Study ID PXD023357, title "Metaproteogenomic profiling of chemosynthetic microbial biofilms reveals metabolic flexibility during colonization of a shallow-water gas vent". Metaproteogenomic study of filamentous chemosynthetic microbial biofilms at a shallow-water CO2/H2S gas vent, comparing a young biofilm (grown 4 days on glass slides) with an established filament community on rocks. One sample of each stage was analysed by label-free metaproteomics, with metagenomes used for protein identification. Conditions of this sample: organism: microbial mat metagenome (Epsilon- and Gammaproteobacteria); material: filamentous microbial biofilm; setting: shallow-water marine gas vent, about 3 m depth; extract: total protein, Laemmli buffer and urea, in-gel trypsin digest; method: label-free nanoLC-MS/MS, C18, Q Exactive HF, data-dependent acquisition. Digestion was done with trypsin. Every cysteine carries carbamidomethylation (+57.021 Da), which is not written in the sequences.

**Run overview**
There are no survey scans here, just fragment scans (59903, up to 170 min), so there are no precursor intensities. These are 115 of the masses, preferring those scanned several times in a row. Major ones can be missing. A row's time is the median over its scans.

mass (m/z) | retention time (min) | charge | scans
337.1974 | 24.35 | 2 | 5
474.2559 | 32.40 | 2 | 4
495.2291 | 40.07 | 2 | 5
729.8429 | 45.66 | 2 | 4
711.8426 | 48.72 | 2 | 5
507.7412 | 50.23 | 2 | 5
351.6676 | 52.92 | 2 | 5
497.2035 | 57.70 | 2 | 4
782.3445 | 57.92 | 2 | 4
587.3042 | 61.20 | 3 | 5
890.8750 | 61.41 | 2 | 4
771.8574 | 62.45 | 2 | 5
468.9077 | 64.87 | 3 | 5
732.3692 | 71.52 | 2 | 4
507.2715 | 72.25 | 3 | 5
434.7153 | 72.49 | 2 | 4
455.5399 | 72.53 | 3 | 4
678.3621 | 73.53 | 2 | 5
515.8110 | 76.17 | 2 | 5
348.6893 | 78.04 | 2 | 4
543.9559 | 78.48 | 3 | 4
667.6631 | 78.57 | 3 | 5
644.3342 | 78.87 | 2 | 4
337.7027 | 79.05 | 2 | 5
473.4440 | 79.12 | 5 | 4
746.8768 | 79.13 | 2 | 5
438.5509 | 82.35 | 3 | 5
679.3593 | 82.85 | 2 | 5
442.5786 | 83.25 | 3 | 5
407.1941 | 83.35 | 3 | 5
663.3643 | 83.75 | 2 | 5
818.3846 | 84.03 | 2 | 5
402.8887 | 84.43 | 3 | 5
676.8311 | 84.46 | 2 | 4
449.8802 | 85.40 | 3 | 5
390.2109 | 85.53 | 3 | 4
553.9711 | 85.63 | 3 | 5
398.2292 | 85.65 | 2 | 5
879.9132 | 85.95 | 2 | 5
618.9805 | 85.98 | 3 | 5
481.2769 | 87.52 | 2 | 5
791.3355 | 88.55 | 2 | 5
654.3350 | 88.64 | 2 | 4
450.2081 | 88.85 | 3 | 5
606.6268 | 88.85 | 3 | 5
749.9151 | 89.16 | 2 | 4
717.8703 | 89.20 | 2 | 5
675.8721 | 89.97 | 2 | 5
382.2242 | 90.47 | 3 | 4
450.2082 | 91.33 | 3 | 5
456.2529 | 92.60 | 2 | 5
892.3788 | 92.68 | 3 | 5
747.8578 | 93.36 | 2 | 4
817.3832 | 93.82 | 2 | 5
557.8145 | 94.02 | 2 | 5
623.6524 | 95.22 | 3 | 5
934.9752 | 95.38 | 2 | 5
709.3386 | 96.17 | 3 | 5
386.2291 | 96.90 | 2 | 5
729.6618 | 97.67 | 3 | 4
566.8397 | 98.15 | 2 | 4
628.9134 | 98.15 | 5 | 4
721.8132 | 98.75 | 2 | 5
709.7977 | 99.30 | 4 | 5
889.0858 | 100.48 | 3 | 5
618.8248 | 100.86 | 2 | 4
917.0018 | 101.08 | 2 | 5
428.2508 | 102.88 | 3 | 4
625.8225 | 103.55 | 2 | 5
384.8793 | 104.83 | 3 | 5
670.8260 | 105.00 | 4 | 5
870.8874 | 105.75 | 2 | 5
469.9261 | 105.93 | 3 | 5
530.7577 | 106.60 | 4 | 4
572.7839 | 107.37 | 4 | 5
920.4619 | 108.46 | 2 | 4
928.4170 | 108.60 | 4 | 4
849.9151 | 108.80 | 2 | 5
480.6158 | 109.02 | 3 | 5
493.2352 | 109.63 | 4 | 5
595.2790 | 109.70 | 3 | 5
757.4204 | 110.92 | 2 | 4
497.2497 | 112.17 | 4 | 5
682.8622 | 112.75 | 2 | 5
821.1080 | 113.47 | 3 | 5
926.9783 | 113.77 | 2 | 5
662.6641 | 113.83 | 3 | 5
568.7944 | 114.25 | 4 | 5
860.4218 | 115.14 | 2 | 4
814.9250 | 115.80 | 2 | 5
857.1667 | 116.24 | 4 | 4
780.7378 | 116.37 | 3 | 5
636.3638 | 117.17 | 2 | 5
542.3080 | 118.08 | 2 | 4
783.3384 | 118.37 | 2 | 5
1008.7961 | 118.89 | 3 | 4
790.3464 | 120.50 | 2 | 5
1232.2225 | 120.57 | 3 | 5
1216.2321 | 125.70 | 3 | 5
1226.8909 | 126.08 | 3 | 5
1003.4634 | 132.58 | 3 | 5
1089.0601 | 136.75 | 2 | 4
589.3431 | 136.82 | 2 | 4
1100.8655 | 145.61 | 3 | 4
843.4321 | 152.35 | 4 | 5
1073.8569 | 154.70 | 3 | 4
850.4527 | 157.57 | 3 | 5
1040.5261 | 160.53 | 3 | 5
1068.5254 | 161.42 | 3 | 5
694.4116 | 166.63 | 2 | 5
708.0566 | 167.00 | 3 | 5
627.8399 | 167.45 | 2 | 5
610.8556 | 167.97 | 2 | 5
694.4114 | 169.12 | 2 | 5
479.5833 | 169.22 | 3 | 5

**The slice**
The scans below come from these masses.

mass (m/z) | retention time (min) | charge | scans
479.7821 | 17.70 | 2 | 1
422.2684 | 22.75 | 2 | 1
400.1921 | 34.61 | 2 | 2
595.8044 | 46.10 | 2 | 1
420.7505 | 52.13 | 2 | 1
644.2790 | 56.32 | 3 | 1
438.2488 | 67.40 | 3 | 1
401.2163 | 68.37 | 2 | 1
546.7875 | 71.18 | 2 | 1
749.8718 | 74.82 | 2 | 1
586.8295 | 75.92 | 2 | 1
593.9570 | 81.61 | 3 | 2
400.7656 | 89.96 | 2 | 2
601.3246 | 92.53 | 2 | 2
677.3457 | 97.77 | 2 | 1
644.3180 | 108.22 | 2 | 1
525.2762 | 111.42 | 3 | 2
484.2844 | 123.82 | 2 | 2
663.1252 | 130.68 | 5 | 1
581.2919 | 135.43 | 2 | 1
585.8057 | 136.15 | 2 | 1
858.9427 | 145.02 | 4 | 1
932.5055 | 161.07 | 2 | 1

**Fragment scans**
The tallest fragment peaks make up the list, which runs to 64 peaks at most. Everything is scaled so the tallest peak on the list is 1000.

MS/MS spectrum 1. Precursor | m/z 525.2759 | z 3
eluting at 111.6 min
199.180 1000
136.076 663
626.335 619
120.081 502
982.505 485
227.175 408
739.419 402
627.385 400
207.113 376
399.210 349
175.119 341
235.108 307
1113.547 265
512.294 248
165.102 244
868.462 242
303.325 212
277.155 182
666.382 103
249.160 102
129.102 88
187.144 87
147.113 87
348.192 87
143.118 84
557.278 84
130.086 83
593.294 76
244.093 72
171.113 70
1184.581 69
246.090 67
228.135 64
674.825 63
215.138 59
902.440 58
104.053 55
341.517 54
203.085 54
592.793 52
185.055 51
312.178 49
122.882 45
Proposed peptides:
1. ILYAMNELNLSHR [0.99]
Explained peaks: 175.12: y_1, 312.18: y_2, 399.21: y_3, 512.29: y_4, 626.34: y_5, 739.42: y_6, 868.46: y_7, 982.51: y_8, 1113.55: y_9, 557.28: y_9^2+, 1184.58: y_10, 592.79: y_10^2+, 227.18: b_2, 199.18: a_2, 203.09: int(AM), 207.11: int(YA-28), 228.14: int(LN), 235.11: int(YA), 244.09: int(NE), 246.09: int(MN), 249.16: int(LY-28), 277.16: int(LY), 348.19: int(LYA), 104.05: imm(M), 136.08: imm(Y), 593.29: y_10^2+ M+1

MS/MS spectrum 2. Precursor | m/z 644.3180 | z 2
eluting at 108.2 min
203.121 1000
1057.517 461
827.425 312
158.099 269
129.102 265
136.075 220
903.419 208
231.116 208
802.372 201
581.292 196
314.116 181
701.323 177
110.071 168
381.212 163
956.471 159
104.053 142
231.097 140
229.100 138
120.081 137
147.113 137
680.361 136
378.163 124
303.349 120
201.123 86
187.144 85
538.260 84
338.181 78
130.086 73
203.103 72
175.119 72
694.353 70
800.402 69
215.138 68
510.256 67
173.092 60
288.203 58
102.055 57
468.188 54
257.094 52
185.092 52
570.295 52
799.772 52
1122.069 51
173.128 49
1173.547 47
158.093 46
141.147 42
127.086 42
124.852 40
Proposed peptides:
1. MVTEFVAEYAK [0.99]
Explained peaks: 147.11: y_1, 381.21: y_3, 510.26: y_4, 581.29: y_5, 680.36: y_6, 827.43: y_7, 956.47: y_8, 1057.52: y_9, 231.12: b_2, 129.10: y_1-18, 130.09: y_1-17, 201.12: y_2-17, 203.12: a_2, 203.10: int(TE-28), 231.10: int(TE), 378.16: int(TEF), 102.06: imm(E), 104.05: imm(M), 120.08: imm(F), 136.08: imm(Y)

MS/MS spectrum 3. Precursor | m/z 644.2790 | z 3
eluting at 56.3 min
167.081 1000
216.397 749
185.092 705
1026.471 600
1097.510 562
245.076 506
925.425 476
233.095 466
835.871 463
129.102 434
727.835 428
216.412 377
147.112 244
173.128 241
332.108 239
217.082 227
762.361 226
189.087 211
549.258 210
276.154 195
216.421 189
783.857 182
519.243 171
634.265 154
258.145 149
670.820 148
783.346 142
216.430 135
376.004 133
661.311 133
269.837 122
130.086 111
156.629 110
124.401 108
Proposed peptides: unidentified

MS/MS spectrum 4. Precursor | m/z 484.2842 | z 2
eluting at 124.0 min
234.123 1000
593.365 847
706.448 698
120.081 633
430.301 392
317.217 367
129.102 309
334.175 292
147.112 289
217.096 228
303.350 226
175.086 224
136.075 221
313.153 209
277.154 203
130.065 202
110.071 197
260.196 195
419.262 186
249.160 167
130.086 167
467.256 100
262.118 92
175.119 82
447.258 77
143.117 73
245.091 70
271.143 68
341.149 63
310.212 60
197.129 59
Proposed peptides:
1. NFIYLGIK [0.99]
Explained peaks: 147.11: y_1, 260.20: y_2, 317.22: y_3, 430.30: y_4, 593.37: y_5, 706.45: y_6, 262.12: b_2, 129.10: y_1-18, 130.09: y_1-17, 245.09: b_2-17, 234.12: a_2, 249.16: int(IY-28), 277.15: int(IY), 334.18: int(YLG), 447.26: int(IYLG), 120.08: imm(F), 136.08: imm(Y)

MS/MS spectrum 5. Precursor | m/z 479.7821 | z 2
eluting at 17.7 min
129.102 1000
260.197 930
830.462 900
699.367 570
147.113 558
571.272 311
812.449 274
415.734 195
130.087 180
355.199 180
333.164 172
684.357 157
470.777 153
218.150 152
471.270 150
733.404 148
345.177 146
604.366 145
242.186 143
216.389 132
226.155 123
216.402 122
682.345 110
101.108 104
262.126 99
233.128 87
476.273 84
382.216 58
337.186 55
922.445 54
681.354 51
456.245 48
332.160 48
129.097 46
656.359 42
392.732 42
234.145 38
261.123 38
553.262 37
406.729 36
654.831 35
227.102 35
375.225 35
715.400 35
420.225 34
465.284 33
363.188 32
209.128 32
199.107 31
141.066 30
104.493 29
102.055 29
Proposed peptides:
1. KPEKTDLK [0.99]
Explained peaks: 147.11: y_1, 260.20: y_2, 375.23: y_3, 476.27: y_4, 604.37: y_5, 733.40: y_6, 830.46: y_7, 415.73: y_7^2+, 226.16: b_2, 355.20: b_3, 699.37: b_6, 812.45: b_7, 406.73: b_7^2+, 129.10: y_1-18, 130.09: y_1-17, 242.19: y_2-18, 715.40: y_6-18, 209.13: b_2-17, 337.19: b_3-18, 465.28: b_4-18, 681.35: b_6-18, 682.35: b_6-17, 101.11: a_1, 470.78: p-18^2+, 471.27: p-17^2+, 199.11: int(PE-28), 227.10: int(PE), 345.18: int(KTD), 456.25: int(PEKT), 571.27: int(PEKTD), 684.36: int(PEKTDL), 102.06: imm(E)

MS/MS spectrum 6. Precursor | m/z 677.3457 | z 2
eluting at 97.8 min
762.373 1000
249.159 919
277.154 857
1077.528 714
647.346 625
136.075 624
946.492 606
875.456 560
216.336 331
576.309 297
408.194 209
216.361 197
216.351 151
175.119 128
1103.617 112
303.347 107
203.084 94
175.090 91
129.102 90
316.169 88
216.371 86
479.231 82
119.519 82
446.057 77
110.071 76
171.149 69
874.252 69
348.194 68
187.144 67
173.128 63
Proposed peptides:
1. YLMAIDAGTGSVR [0.99]
Explained peaks: 175.12: y_1, 576.31: y_6, 647.35: y_7, 762.37: y_8, 875.46: y_9, 946.49: y_10, 1077.53: y_11, 277.15: b_2, 408.19: b_3, 479.23: b_4, 249.16: a_2, 175.09: int(MA-28), 203.08: int(MA), 316.17: int(LMA), 136.08: imm(Y)

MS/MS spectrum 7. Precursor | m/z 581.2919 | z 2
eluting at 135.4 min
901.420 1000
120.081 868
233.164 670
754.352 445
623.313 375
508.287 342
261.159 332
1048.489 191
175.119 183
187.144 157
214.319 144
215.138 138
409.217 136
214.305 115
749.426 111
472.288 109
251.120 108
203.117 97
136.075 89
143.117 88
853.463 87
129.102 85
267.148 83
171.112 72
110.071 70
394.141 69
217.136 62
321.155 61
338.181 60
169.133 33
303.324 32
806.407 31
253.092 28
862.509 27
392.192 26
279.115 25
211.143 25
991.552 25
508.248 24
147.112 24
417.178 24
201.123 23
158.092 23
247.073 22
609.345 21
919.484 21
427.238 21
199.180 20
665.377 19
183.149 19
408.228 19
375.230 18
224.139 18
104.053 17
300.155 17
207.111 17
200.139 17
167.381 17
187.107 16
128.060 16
Proposed peptides:
1. LFFMDVAYR [0.99]
Explained peaks: 175.12: y_1, 338.18: y_2, 409.22: y_3, 508.29: y_4, 623.31: y_5, 754.35: y_6, 901.42: y_7, 1048.49: y_8, 261.16: b_2, 408.23: b_3, 158.09: y_1-17, 321.16: y_2-17, 392.19: y_3-17, 233.16: a_2, 143.12: int(VA-28), 171.11: int(VA), 247.07: int(MD), 251.12: int(FM-28), 279.12: int(FM), 394.14: int(FMD), 417.18: int(MDVA), 104.05: imm(M), 120.08: imm(F), 136.08: imm(Y)

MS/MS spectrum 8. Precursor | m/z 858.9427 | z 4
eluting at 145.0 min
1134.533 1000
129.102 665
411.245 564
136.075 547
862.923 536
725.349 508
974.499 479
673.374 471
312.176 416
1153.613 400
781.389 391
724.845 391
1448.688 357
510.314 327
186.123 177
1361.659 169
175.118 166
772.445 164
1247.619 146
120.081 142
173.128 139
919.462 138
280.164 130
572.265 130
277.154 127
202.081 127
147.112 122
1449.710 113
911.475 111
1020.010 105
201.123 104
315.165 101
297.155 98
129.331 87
Proposed peptides:
1. GKPVTVLGGGDTALEEALYLSNICSDVYVVHR [0.99]
Explained peaks: 175.12: y_1, 312.18: y_2, 411.25: y_3, 510.31: y_4, 673.37: y_5, 772.45: y_6, 974.50: y_8, 1134.53: y_9, 1247.62: y_10, 1361.66: y_11, 1448.69: y_12, 724.85: y_12^2+, 781.39: y_13^2+, 862.92: y_14^2+, 919.46: y_15^2+, 186.12: b_2, 1153.61: b_13, 173.13: int(VT-28), 201.12: int(VT), 202.08: int(SN), 277.15: int(LY), 297.16: int(LSN-18), 315.17: int(LSN), 136.08: imm(Y), 725.35: y_12^2+ M+1

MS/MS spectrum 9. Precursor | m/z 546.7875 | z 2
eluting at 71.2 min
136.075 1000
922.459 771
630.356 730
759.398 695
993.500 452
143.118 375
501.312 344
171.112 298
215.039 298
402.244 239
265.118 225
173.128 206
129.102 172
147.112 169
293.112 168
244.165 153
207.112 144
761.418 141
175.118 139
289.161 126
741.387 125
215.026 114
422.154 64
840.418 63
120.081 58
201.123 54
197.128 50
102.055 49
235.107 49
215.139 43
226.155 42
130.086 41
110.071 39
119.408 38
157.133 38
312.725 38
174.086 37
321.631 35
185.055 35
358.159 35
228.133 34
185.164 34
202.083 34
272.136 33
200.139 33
Proposed peptides:
1. VAYEEVLNR [0.99]
Explained peaks: 175.12: y_1, 289.16: y_2, 402.24: y_3, 501.31: y_4, 630.36: y_5, 759.40: y_6, 922.46: y_7, 993.50: y_8, 171.11: b_2, 272.14: y_2-17, 741.39: y_6-18, 143.12: a_2, 200.14: int(LN-28), 207.11: int(AY-28), 228.13: int(LN), 235.11: int(AY), 265.12: int(YE-28), 293.11: int(YE), 358.16: int(EEV), 422.15: int(YEE), 102.06: imm(E), 136.08: imm(Y)

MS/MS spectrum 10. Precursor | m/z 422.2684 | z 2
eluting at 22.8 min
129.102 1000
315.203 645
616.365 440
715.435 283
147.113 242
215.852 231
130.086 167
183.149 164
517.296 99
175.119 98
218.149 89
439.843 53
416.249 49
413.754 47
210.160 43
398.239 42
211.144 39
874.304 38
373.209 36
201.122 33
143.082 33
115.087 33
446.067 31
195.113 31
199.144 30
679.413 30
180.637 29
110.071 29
Proposed peptides:
1. KVVTTPAK [0.99]
Explained peaks: 147.11: y_1, 218.15: y_2, 315.20: y_3, 416.25: y_4, 517.30: y_5, 616.37: y_6, 715.44: y_7, 129.10: y_1-18, 130.09: y_1-17, 201.12: y_2-17, 398.24: y_4-18, 210.16: b_2-18, 211.14: b_2-17, 679.41: b_7-18, 413.75: p-17^2+, 199.14: int(VV)

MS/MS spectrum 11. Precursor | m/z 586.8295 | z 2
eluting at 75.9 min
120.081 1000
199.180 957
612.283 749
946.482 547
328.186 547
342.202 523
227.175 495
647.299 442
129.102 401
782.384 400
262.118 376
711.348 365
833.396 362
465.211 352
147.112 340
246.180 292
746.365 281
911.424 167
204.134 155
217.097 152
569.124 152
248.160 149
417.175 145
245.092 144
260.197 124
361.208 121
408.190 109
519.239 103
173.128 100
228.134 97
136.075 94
Proposed peptides:
1. IIISVGAGEEGK [0.99]
Explained peaks: 147.11: y_1, 204.13: y_2, 519.24: y_5, 647.30: y_7, 746.37: y_8, 833.40: y_9, 946.48: y_10, 227.18: b_2, 129.10: y_1-18, 199.18: a_2, 228.13: int(VGA)

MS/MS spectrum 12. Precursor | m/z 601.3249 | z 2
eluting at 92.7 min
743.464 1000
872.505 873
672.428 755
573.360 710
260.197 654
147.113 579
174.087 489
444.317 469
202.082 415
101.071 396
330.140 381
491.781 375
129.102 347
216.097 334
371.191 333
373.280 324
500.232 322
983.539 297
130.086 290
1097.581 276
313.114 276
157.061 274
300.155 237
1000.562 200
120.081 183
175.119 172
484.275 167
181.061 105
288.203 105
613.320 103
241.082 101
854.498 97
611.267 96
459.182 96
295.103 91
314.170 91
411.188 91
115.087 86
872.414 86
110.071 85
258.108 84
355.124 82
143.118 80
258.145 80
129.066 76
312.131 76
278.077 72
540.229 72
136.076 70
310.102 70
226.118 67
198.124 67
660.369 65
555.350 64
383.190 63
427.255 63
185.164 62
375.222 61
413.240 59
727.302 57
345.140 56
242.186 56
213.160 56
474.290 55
Proposed peptides:
1. NSQEAVT(+27.99)AILK [0.90]
Explained peaks: 147.11: y_1, 260.20: y_2, 373.28: y_3, 444.32: y_4, 573.36: y_5, 672.43: y_6, 743.46: y_7, 872.51: y_8, 1000.56: y_9, 202.08: b_2, 330.14: b_3, 459.18: b_4, 129.10: y_1-18, 130.09: y_1-17, 242.19: y_2-18, 555.35: y_5-18, 854.50: y_8-18, 983.54: y_9-17, 491.78: y_9-18^2+, 312.13: b_3-18, 313.11: b_3-17, 174.09: a_2, 216.10: int(SQ), 258.11: int(QE), 300.16: int(EAV), 314.17: int(T(+27.99)AI), 345.14: int(SQE), 371.19: int(AVT(+27.99)A), 413.24: int(VT(+27.99)AI), 427.26: int(T(+27.99)AIL), 101.07: imm(Q)

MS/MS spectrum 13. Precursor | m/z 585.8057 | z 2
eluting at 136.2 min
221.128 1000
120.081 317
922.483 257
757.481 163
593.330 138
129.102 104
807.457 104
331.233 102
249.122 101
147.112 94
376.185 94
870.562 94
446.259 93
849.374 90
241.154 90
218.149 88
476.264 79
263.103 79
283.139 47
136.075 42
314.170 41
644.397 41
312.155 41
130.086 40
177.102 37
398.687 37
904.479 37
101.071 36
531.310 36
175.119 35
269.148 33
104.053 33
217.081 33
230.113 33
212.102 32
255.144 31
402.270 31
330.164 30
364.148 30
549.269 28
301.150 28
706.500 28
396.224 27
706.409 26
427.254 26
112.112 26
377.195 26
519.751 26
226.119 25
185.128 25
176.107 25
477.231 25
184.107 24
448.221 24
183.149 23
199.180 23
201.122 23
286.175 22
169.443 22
Proposed peptides:
1. TFDTLFDLAK [0.99]
Explained peaks: 147.11: y_1, 218.15: y_2, 331.23: y_3, 446.26: y_4, 593.33: y_5, 706.41: y_6, 807.46: y_7, 922.48: y_8, 249.12: b_2, 364.15: b_3, 129.10: y_1-18, 130.09: y_1-17, 201.12: y_2-17, 904.48: y_8-18, 221.13: a_2, 185.13: int(LA), 217.08: int(DT), 263.10: int(FD), 312.16: int(DTL-18), 330.16: int(DTL), 376.19: int(LFD), 477.23: int(FDTL), 120.08: imm(F)

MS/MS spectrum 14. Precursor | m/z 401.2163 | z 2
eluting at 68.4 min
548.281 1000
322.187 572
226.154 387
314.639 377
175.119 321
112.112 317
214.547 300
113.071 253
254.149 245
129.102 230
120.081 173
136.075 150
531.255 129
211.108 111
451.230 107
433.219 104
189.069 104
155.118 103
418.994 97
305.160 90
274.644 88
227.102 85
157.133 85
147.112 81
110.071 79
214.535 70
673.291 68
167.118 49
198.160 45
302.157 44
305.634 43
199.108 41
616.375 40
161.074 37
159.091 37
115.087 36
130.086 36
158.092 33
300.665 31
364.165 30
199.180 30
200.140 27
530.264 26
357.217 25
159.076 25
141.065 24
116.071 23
Proposed peptides:
1. GVPPEFR [0.45]
Explained peaks: 175.12: y_1, 322.19: y_2, 451.23: y_3, 548.28: y_4, 274.64: y_4^2+, 254.15: b_3, 158.09: y_1-17, 305.16: y_2-17, 433.22: y_3-18, 531.26: y_4-17, 129.10: a_2, 226.15: a_3, 199.11: int(PE-28), 227.10: int(PE), 120.08: imm(F)

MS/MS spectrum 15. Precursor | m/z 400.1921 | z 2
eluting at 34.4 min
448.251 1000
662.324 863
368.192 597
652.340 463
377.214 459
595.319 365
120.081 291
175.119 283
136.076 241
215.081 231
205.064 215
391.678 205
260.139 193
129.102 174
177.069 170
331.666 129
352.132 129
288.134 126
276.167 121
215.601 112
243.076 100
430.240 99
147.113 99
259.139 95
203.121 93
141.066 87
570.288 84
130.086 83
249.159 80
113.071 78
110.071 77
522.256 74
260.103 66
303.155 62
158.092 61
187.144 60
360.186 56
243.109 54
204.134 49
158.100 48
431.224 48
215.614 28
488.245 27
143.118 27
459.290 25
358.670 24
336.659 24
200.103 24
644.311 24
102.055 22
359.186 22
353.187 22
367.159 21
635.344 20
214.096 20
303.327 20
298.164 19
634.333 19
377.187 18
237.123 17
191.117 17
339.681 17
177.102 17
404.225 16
Proposed peptides:
1. M(+15.99)GFATTR [0.99]
Explained peaks: 175.12: y_1, 276.17: y_2, 377.21: y_3, 448.25: y_4, 595.32: y_5, 298.16: y_5^2+, 652.34: y_6, 205.06: b_2, 352.13: b_3, 158.09: y_1-17, 259.14: y_2-17, 360.19: y_3-17, 430.24: y_4-18, 431.22: y_4-17, 634.33: y_6-18, 141.07: b_2-64, 288.13: b_3-64, 177.07: a_2, 368.19: p-64^2+, 391.68: p-17^2+, 120.08: imm(F)

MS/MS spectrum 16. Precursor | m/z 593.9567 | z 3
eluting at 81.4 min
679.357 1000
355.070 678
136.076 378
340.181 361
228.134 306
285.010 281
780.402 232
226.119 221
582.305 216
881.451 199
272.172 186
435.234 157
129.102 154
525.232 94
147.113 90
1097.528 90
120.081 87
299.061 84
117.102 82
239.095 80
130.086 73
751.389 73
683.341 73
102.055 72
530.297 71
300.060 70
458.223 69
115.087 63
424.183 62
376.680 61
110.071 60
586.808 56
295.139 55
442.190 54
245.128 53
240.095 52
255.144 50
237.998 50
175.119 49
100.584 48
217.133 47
Proposed peptides:
1. VQETPQSETTPFYPR [0.99]
Explained peaks: 175.12: y_1, 272.17: y_2, 435.23: y_3, 582.31: y_4, 679.36: y_5, 340.18: y_5^2+, 780.40: y_6, 881.45: y_7, 1097.53: y_9, 228.13: b_2, 458.22: b_4, 683.34: b_6, 255.14: y_2-17, 217.13: int(PF-28), 226.12: int(PQ), 245.13: int(PF), 442.19: int(PQSE), 102.06: imm(E), 120.08: imm(F), 136.08: imm(Y)

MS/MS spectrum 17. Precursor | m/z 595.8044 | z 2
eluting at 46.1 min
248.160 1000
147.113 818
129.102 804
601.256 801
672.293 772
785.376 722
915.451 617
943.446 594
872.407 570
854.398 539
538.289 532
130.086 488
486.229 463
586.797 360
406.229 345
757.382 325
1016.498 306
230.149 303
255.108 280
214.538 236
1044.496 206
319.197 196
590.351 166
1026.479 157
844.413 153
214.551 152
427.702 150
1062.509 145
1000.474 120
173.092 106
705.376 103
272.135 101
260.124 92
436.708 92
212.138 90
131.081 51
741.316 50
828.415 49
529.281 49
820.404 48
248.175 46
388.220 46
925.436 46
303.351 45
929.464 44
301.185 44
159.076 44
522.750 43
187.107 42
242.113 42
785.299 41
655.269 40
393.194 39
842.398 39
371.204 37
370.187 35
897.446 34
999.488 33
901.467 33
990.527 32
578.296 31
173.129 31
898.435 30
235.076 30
Proposed peptides:
1. DRVDDALSATK [0.99]
Explained peaks: 147.11: y_1, 248.16: y_2, 319.20: y_3, 406.23: y_4, 590.35: y_6, 705.38: y_7, 820.40: y_8, 538.29: y_10^2+, 272.14: b_2, 371.20: b_3, 486.23: b_4, 601.26: b_5, 672.29: b_6, 785.38: b_7, 393.19: b_7^2+, 872.41: b_8, 436.71: b_8^2+, 943.45: b_9, 1044.50: b_10, 522.75: b_10^2+, 129.10: y_1-18, 130.09: y_1-17, 230.15: y_2-18, 301.19: y_3-18, 388.22: y_4-18, 901.47: y_9-18, 529.28: y_10-18^2+, 255.11: b_2-17, 655.27: b_6-17, 854.40: b_8-18, 427.70: b_8-18^2+, 925.44: b_9-18, 1026.48: b_10-18, 757.38: a_7, 844.41: a_8, 915.45: a_9, 1016.50: a_10, 586.80: p-18^2+, 131.08: int(SA-28), 159.08: int(SA), 173.09: int(AT), 242.11: int(SAT-18), 260.12: int(SAT)

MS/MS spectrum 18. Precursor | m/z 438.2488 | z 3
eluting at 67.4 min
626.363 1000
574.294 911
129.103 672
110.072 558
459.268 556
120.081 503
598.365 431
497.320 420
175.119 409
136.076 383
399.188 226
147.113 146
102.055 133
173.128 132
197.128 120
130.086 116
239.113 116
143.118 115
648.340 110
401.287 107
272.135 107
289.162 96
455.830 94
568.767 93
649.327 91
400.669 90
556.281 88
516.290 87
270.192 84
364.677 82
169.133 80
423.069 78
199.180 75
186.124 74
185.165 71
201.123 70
Proposed peptides:
1. RIINEIDGINR [0.99]
Explained peaks: 175.12: y_1, 289.16: y_2, 459.27: y_4, 574.29: y_5, 270.19: b_2, 497.32: b_4, 626.36: b_5, 272.14: y_2-17, 556.28: y_5-18, 598.37: a_5, 102.06: imm(E)

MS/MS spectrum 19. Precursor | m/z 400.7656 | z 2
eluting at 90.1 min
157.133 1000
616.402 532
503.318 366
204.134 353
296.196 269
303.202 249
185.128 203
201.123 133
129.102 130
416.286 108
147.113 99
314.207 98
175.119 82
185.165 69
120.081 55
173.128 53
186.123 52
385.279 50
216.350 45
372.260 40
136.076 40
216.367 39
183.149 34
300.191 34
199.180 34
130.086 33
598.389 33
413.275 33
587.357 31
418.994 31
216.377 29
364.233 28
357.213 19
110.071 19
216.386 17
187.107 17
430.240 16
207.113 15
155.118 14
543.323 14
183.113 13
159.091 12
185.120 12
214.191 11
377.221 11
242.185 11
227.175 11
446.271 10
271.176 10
Proposed peptides:
1. AIISLVGK [0.95]
Explained peaks: 147.11: y_1, 204.13: y_2, 303.20: y_3, 416.29: y_4, 503.32: y_5, 616.40: y_6, 185.13: b_2, 129.10: y_1-18, 130.09: y_1-17, 186.12: y_2-18, 187.11: y_2-17, 598.39: y_6-18, 300.19: y_6-17^2+, 157.13: a_2, 173.13: int(IS-28), 183.11: int(IS-18), 199.18: int(II-28), 201.12: int(IS), 227.18: int(II), 296.20: int(IIS-18), 314.21: int(IIS), 357.21: int(SLVG), 413.28: int(ISLV)

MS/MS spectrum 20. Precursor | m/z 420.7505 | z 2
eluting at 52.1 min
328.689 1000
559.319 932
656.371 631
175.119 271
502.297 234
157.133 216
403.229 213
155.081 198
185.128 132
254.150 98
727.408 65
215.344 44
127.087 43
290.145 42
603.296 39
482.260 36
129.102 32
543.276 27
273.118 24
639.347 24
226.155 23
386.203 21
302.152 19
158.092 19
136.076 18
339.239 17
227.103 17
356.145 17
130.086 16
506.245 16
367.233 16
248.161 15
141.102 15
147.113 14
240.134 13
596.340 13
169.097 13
Proposed peptides:
1. IAPGVIS(+27.99)R [0.90]
Explained peaks: 175.12: y_1, 290.15: y_2, 403.23: y_3, 502.30: y_4, 559.32: y_5, 656.37: y_6, 328.69: y_6^2+, 727.41: y_7, 185.13: b_2, 158.09: y_1-17, 273.12: y_2-17, 386.20: y_3-17, 639.35: y_6-17, 157.13: a_2, 127.09: int(PG-28), 141.10: int(AP-28), 155.08: int(PG), 169.10: int(AP), 254.15: int(PGV), 367.23: int(PGVI), 482.26: int(PGVIS(+27.99))

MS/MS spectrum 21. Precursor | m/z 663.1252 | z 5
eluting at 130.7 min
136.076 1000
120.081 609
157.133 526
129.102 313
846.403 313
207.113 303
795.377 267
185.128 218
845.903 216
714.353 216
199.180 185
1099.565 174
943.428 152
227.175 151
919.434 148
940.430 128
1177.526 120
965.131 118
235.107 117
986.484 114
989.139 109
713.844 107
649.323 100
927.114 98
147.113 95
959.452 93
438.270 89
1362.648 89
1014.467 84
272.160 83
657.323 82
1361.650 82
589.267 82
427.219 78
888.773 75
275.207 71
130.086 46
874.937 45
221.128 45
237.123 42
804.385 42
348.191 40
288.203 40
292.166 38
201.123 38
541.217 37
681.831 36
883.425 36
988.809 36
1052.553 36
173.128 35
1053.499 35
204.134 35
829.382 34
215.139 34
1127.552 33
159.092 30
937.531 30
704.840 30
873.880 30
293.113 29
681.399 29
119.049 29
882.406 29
Proposed peptides:
1. ALFANDM(+15.99)RPTLDIFTYENMDKEIEYKK [0.90]
Explained peaks: 147.11: y_1, 275.21: y_2, 438.27: y_3, 937.53: y_7, 1052.55: y_8, 649.32: y_10^2+, 713.84: y_11^2+, 795.38: y_12^2+, 845.90: y_13^2+, 919.43: y_14^2+, 185.13: b_2, 1361.65: b_12, 129.10: y_1-18, 130.09: y_1-17, 704.84: y_11-18^2+, 157.13: a_2, 215.14: int(TL), 292.17: int(YK), 293.11: int(YE), 427.22: int(PTLD), 120.08: imm(F), 136.08: imm(Y), 846.40: y_13^2+ M+1, 1362.65: b_12 M+1

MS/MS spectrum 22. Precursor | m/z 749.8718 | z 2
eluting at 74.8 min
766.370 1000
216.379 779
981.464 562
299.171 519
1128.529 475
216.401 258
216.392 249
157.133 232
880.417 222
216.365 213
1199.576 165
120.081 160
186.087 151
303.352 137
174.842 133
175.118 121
Proposed peptides:
1. ALNAFTNPGTNSYK isolated at M+1 [0.90]
Explained peaks: 766.37: y_7, 880.42: y_8, 981.46: y_9, 1128.53: y_10, 1199.58: y_11, 299.17: b_3, 157.13: a_2, 186.09: int(NA), 120.08: imm(F)

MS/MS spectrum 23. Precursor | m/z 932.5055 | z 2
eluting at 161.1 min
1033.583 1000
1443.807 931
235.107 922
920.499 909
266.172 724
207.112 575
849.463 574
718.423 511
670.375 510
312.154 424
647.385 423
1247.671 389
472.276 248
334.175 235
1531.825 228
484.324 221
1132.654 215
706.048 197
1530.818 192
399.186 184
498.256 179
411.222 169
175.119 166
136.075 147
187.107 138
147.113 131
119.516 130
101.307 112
Proposed peptides:
1. SFVSPVDVLAMAYPVLR [0.99]
Explained peaks: 175.12: y_1, 484.32: y_4, 647.39: y_5, 718.42: y_6, 849.46: y_7, 920.50: y_8, 1033.58: y_9, 1132.65: y_10, 1247.67: y_11, 1443.81: y_13, 1530.82: y_14, 235.11: b_2, 334.18: b_3, 207.11: a_2, 187.11: int(VS), 312.15: int(PVD), 399.19: int(SPVD), 411.22: int(PVDV), 136.08: imm(Y), 1531.83: y_14 M+1

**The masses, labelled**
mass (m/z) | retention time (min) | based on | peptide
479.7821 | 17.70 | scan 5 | KPEKTDLK
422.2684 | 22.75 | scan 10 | KVVTTPAK
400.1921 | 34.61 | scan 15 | M(+15.99)GFATTR
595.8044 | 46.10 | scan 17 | DRVDDALSATK
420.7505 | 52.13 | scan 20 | IAPGVIS(+27.99)R
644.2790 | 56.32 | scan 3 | unknown
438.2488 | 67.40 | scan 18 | RIINEIDGINR
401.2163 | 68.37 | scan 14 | GVPPEFR (only a guess)
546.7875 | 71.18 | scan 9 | VAYEEVLNR
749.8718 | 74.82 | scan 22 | ALNAFTNPGTNSYK isolated at M+1
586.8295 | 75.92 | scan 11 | IIISVGAGEEGK
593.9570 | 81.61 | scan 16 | VQETPQSETTPFYPR
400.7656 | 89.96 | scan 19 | AIISLVGK
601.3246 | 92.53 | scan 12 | NSQEAVT(+27.99)AILK
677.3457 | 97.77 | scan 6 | YLMAIDAGTGSVR
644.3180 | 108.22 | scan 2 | MVTEFVAEYAK
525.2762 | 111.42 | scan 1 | ILYAMNELNLSHR
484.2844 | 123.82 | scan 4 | NFIYLGIK
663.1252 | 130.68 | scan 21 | ALFANDM(+15.99)RPTLDIFTYENMDKEIEYKK
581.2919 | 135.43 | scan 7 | LFFMDVAYR
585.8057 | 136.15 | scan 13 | TFDTLFDLAK
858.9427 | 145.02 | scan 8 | GKPVTVLGGGDTALEEALYLSNICSDVYVVHR
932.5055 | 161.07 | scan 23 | SFVSPVDVLAMAYPVLR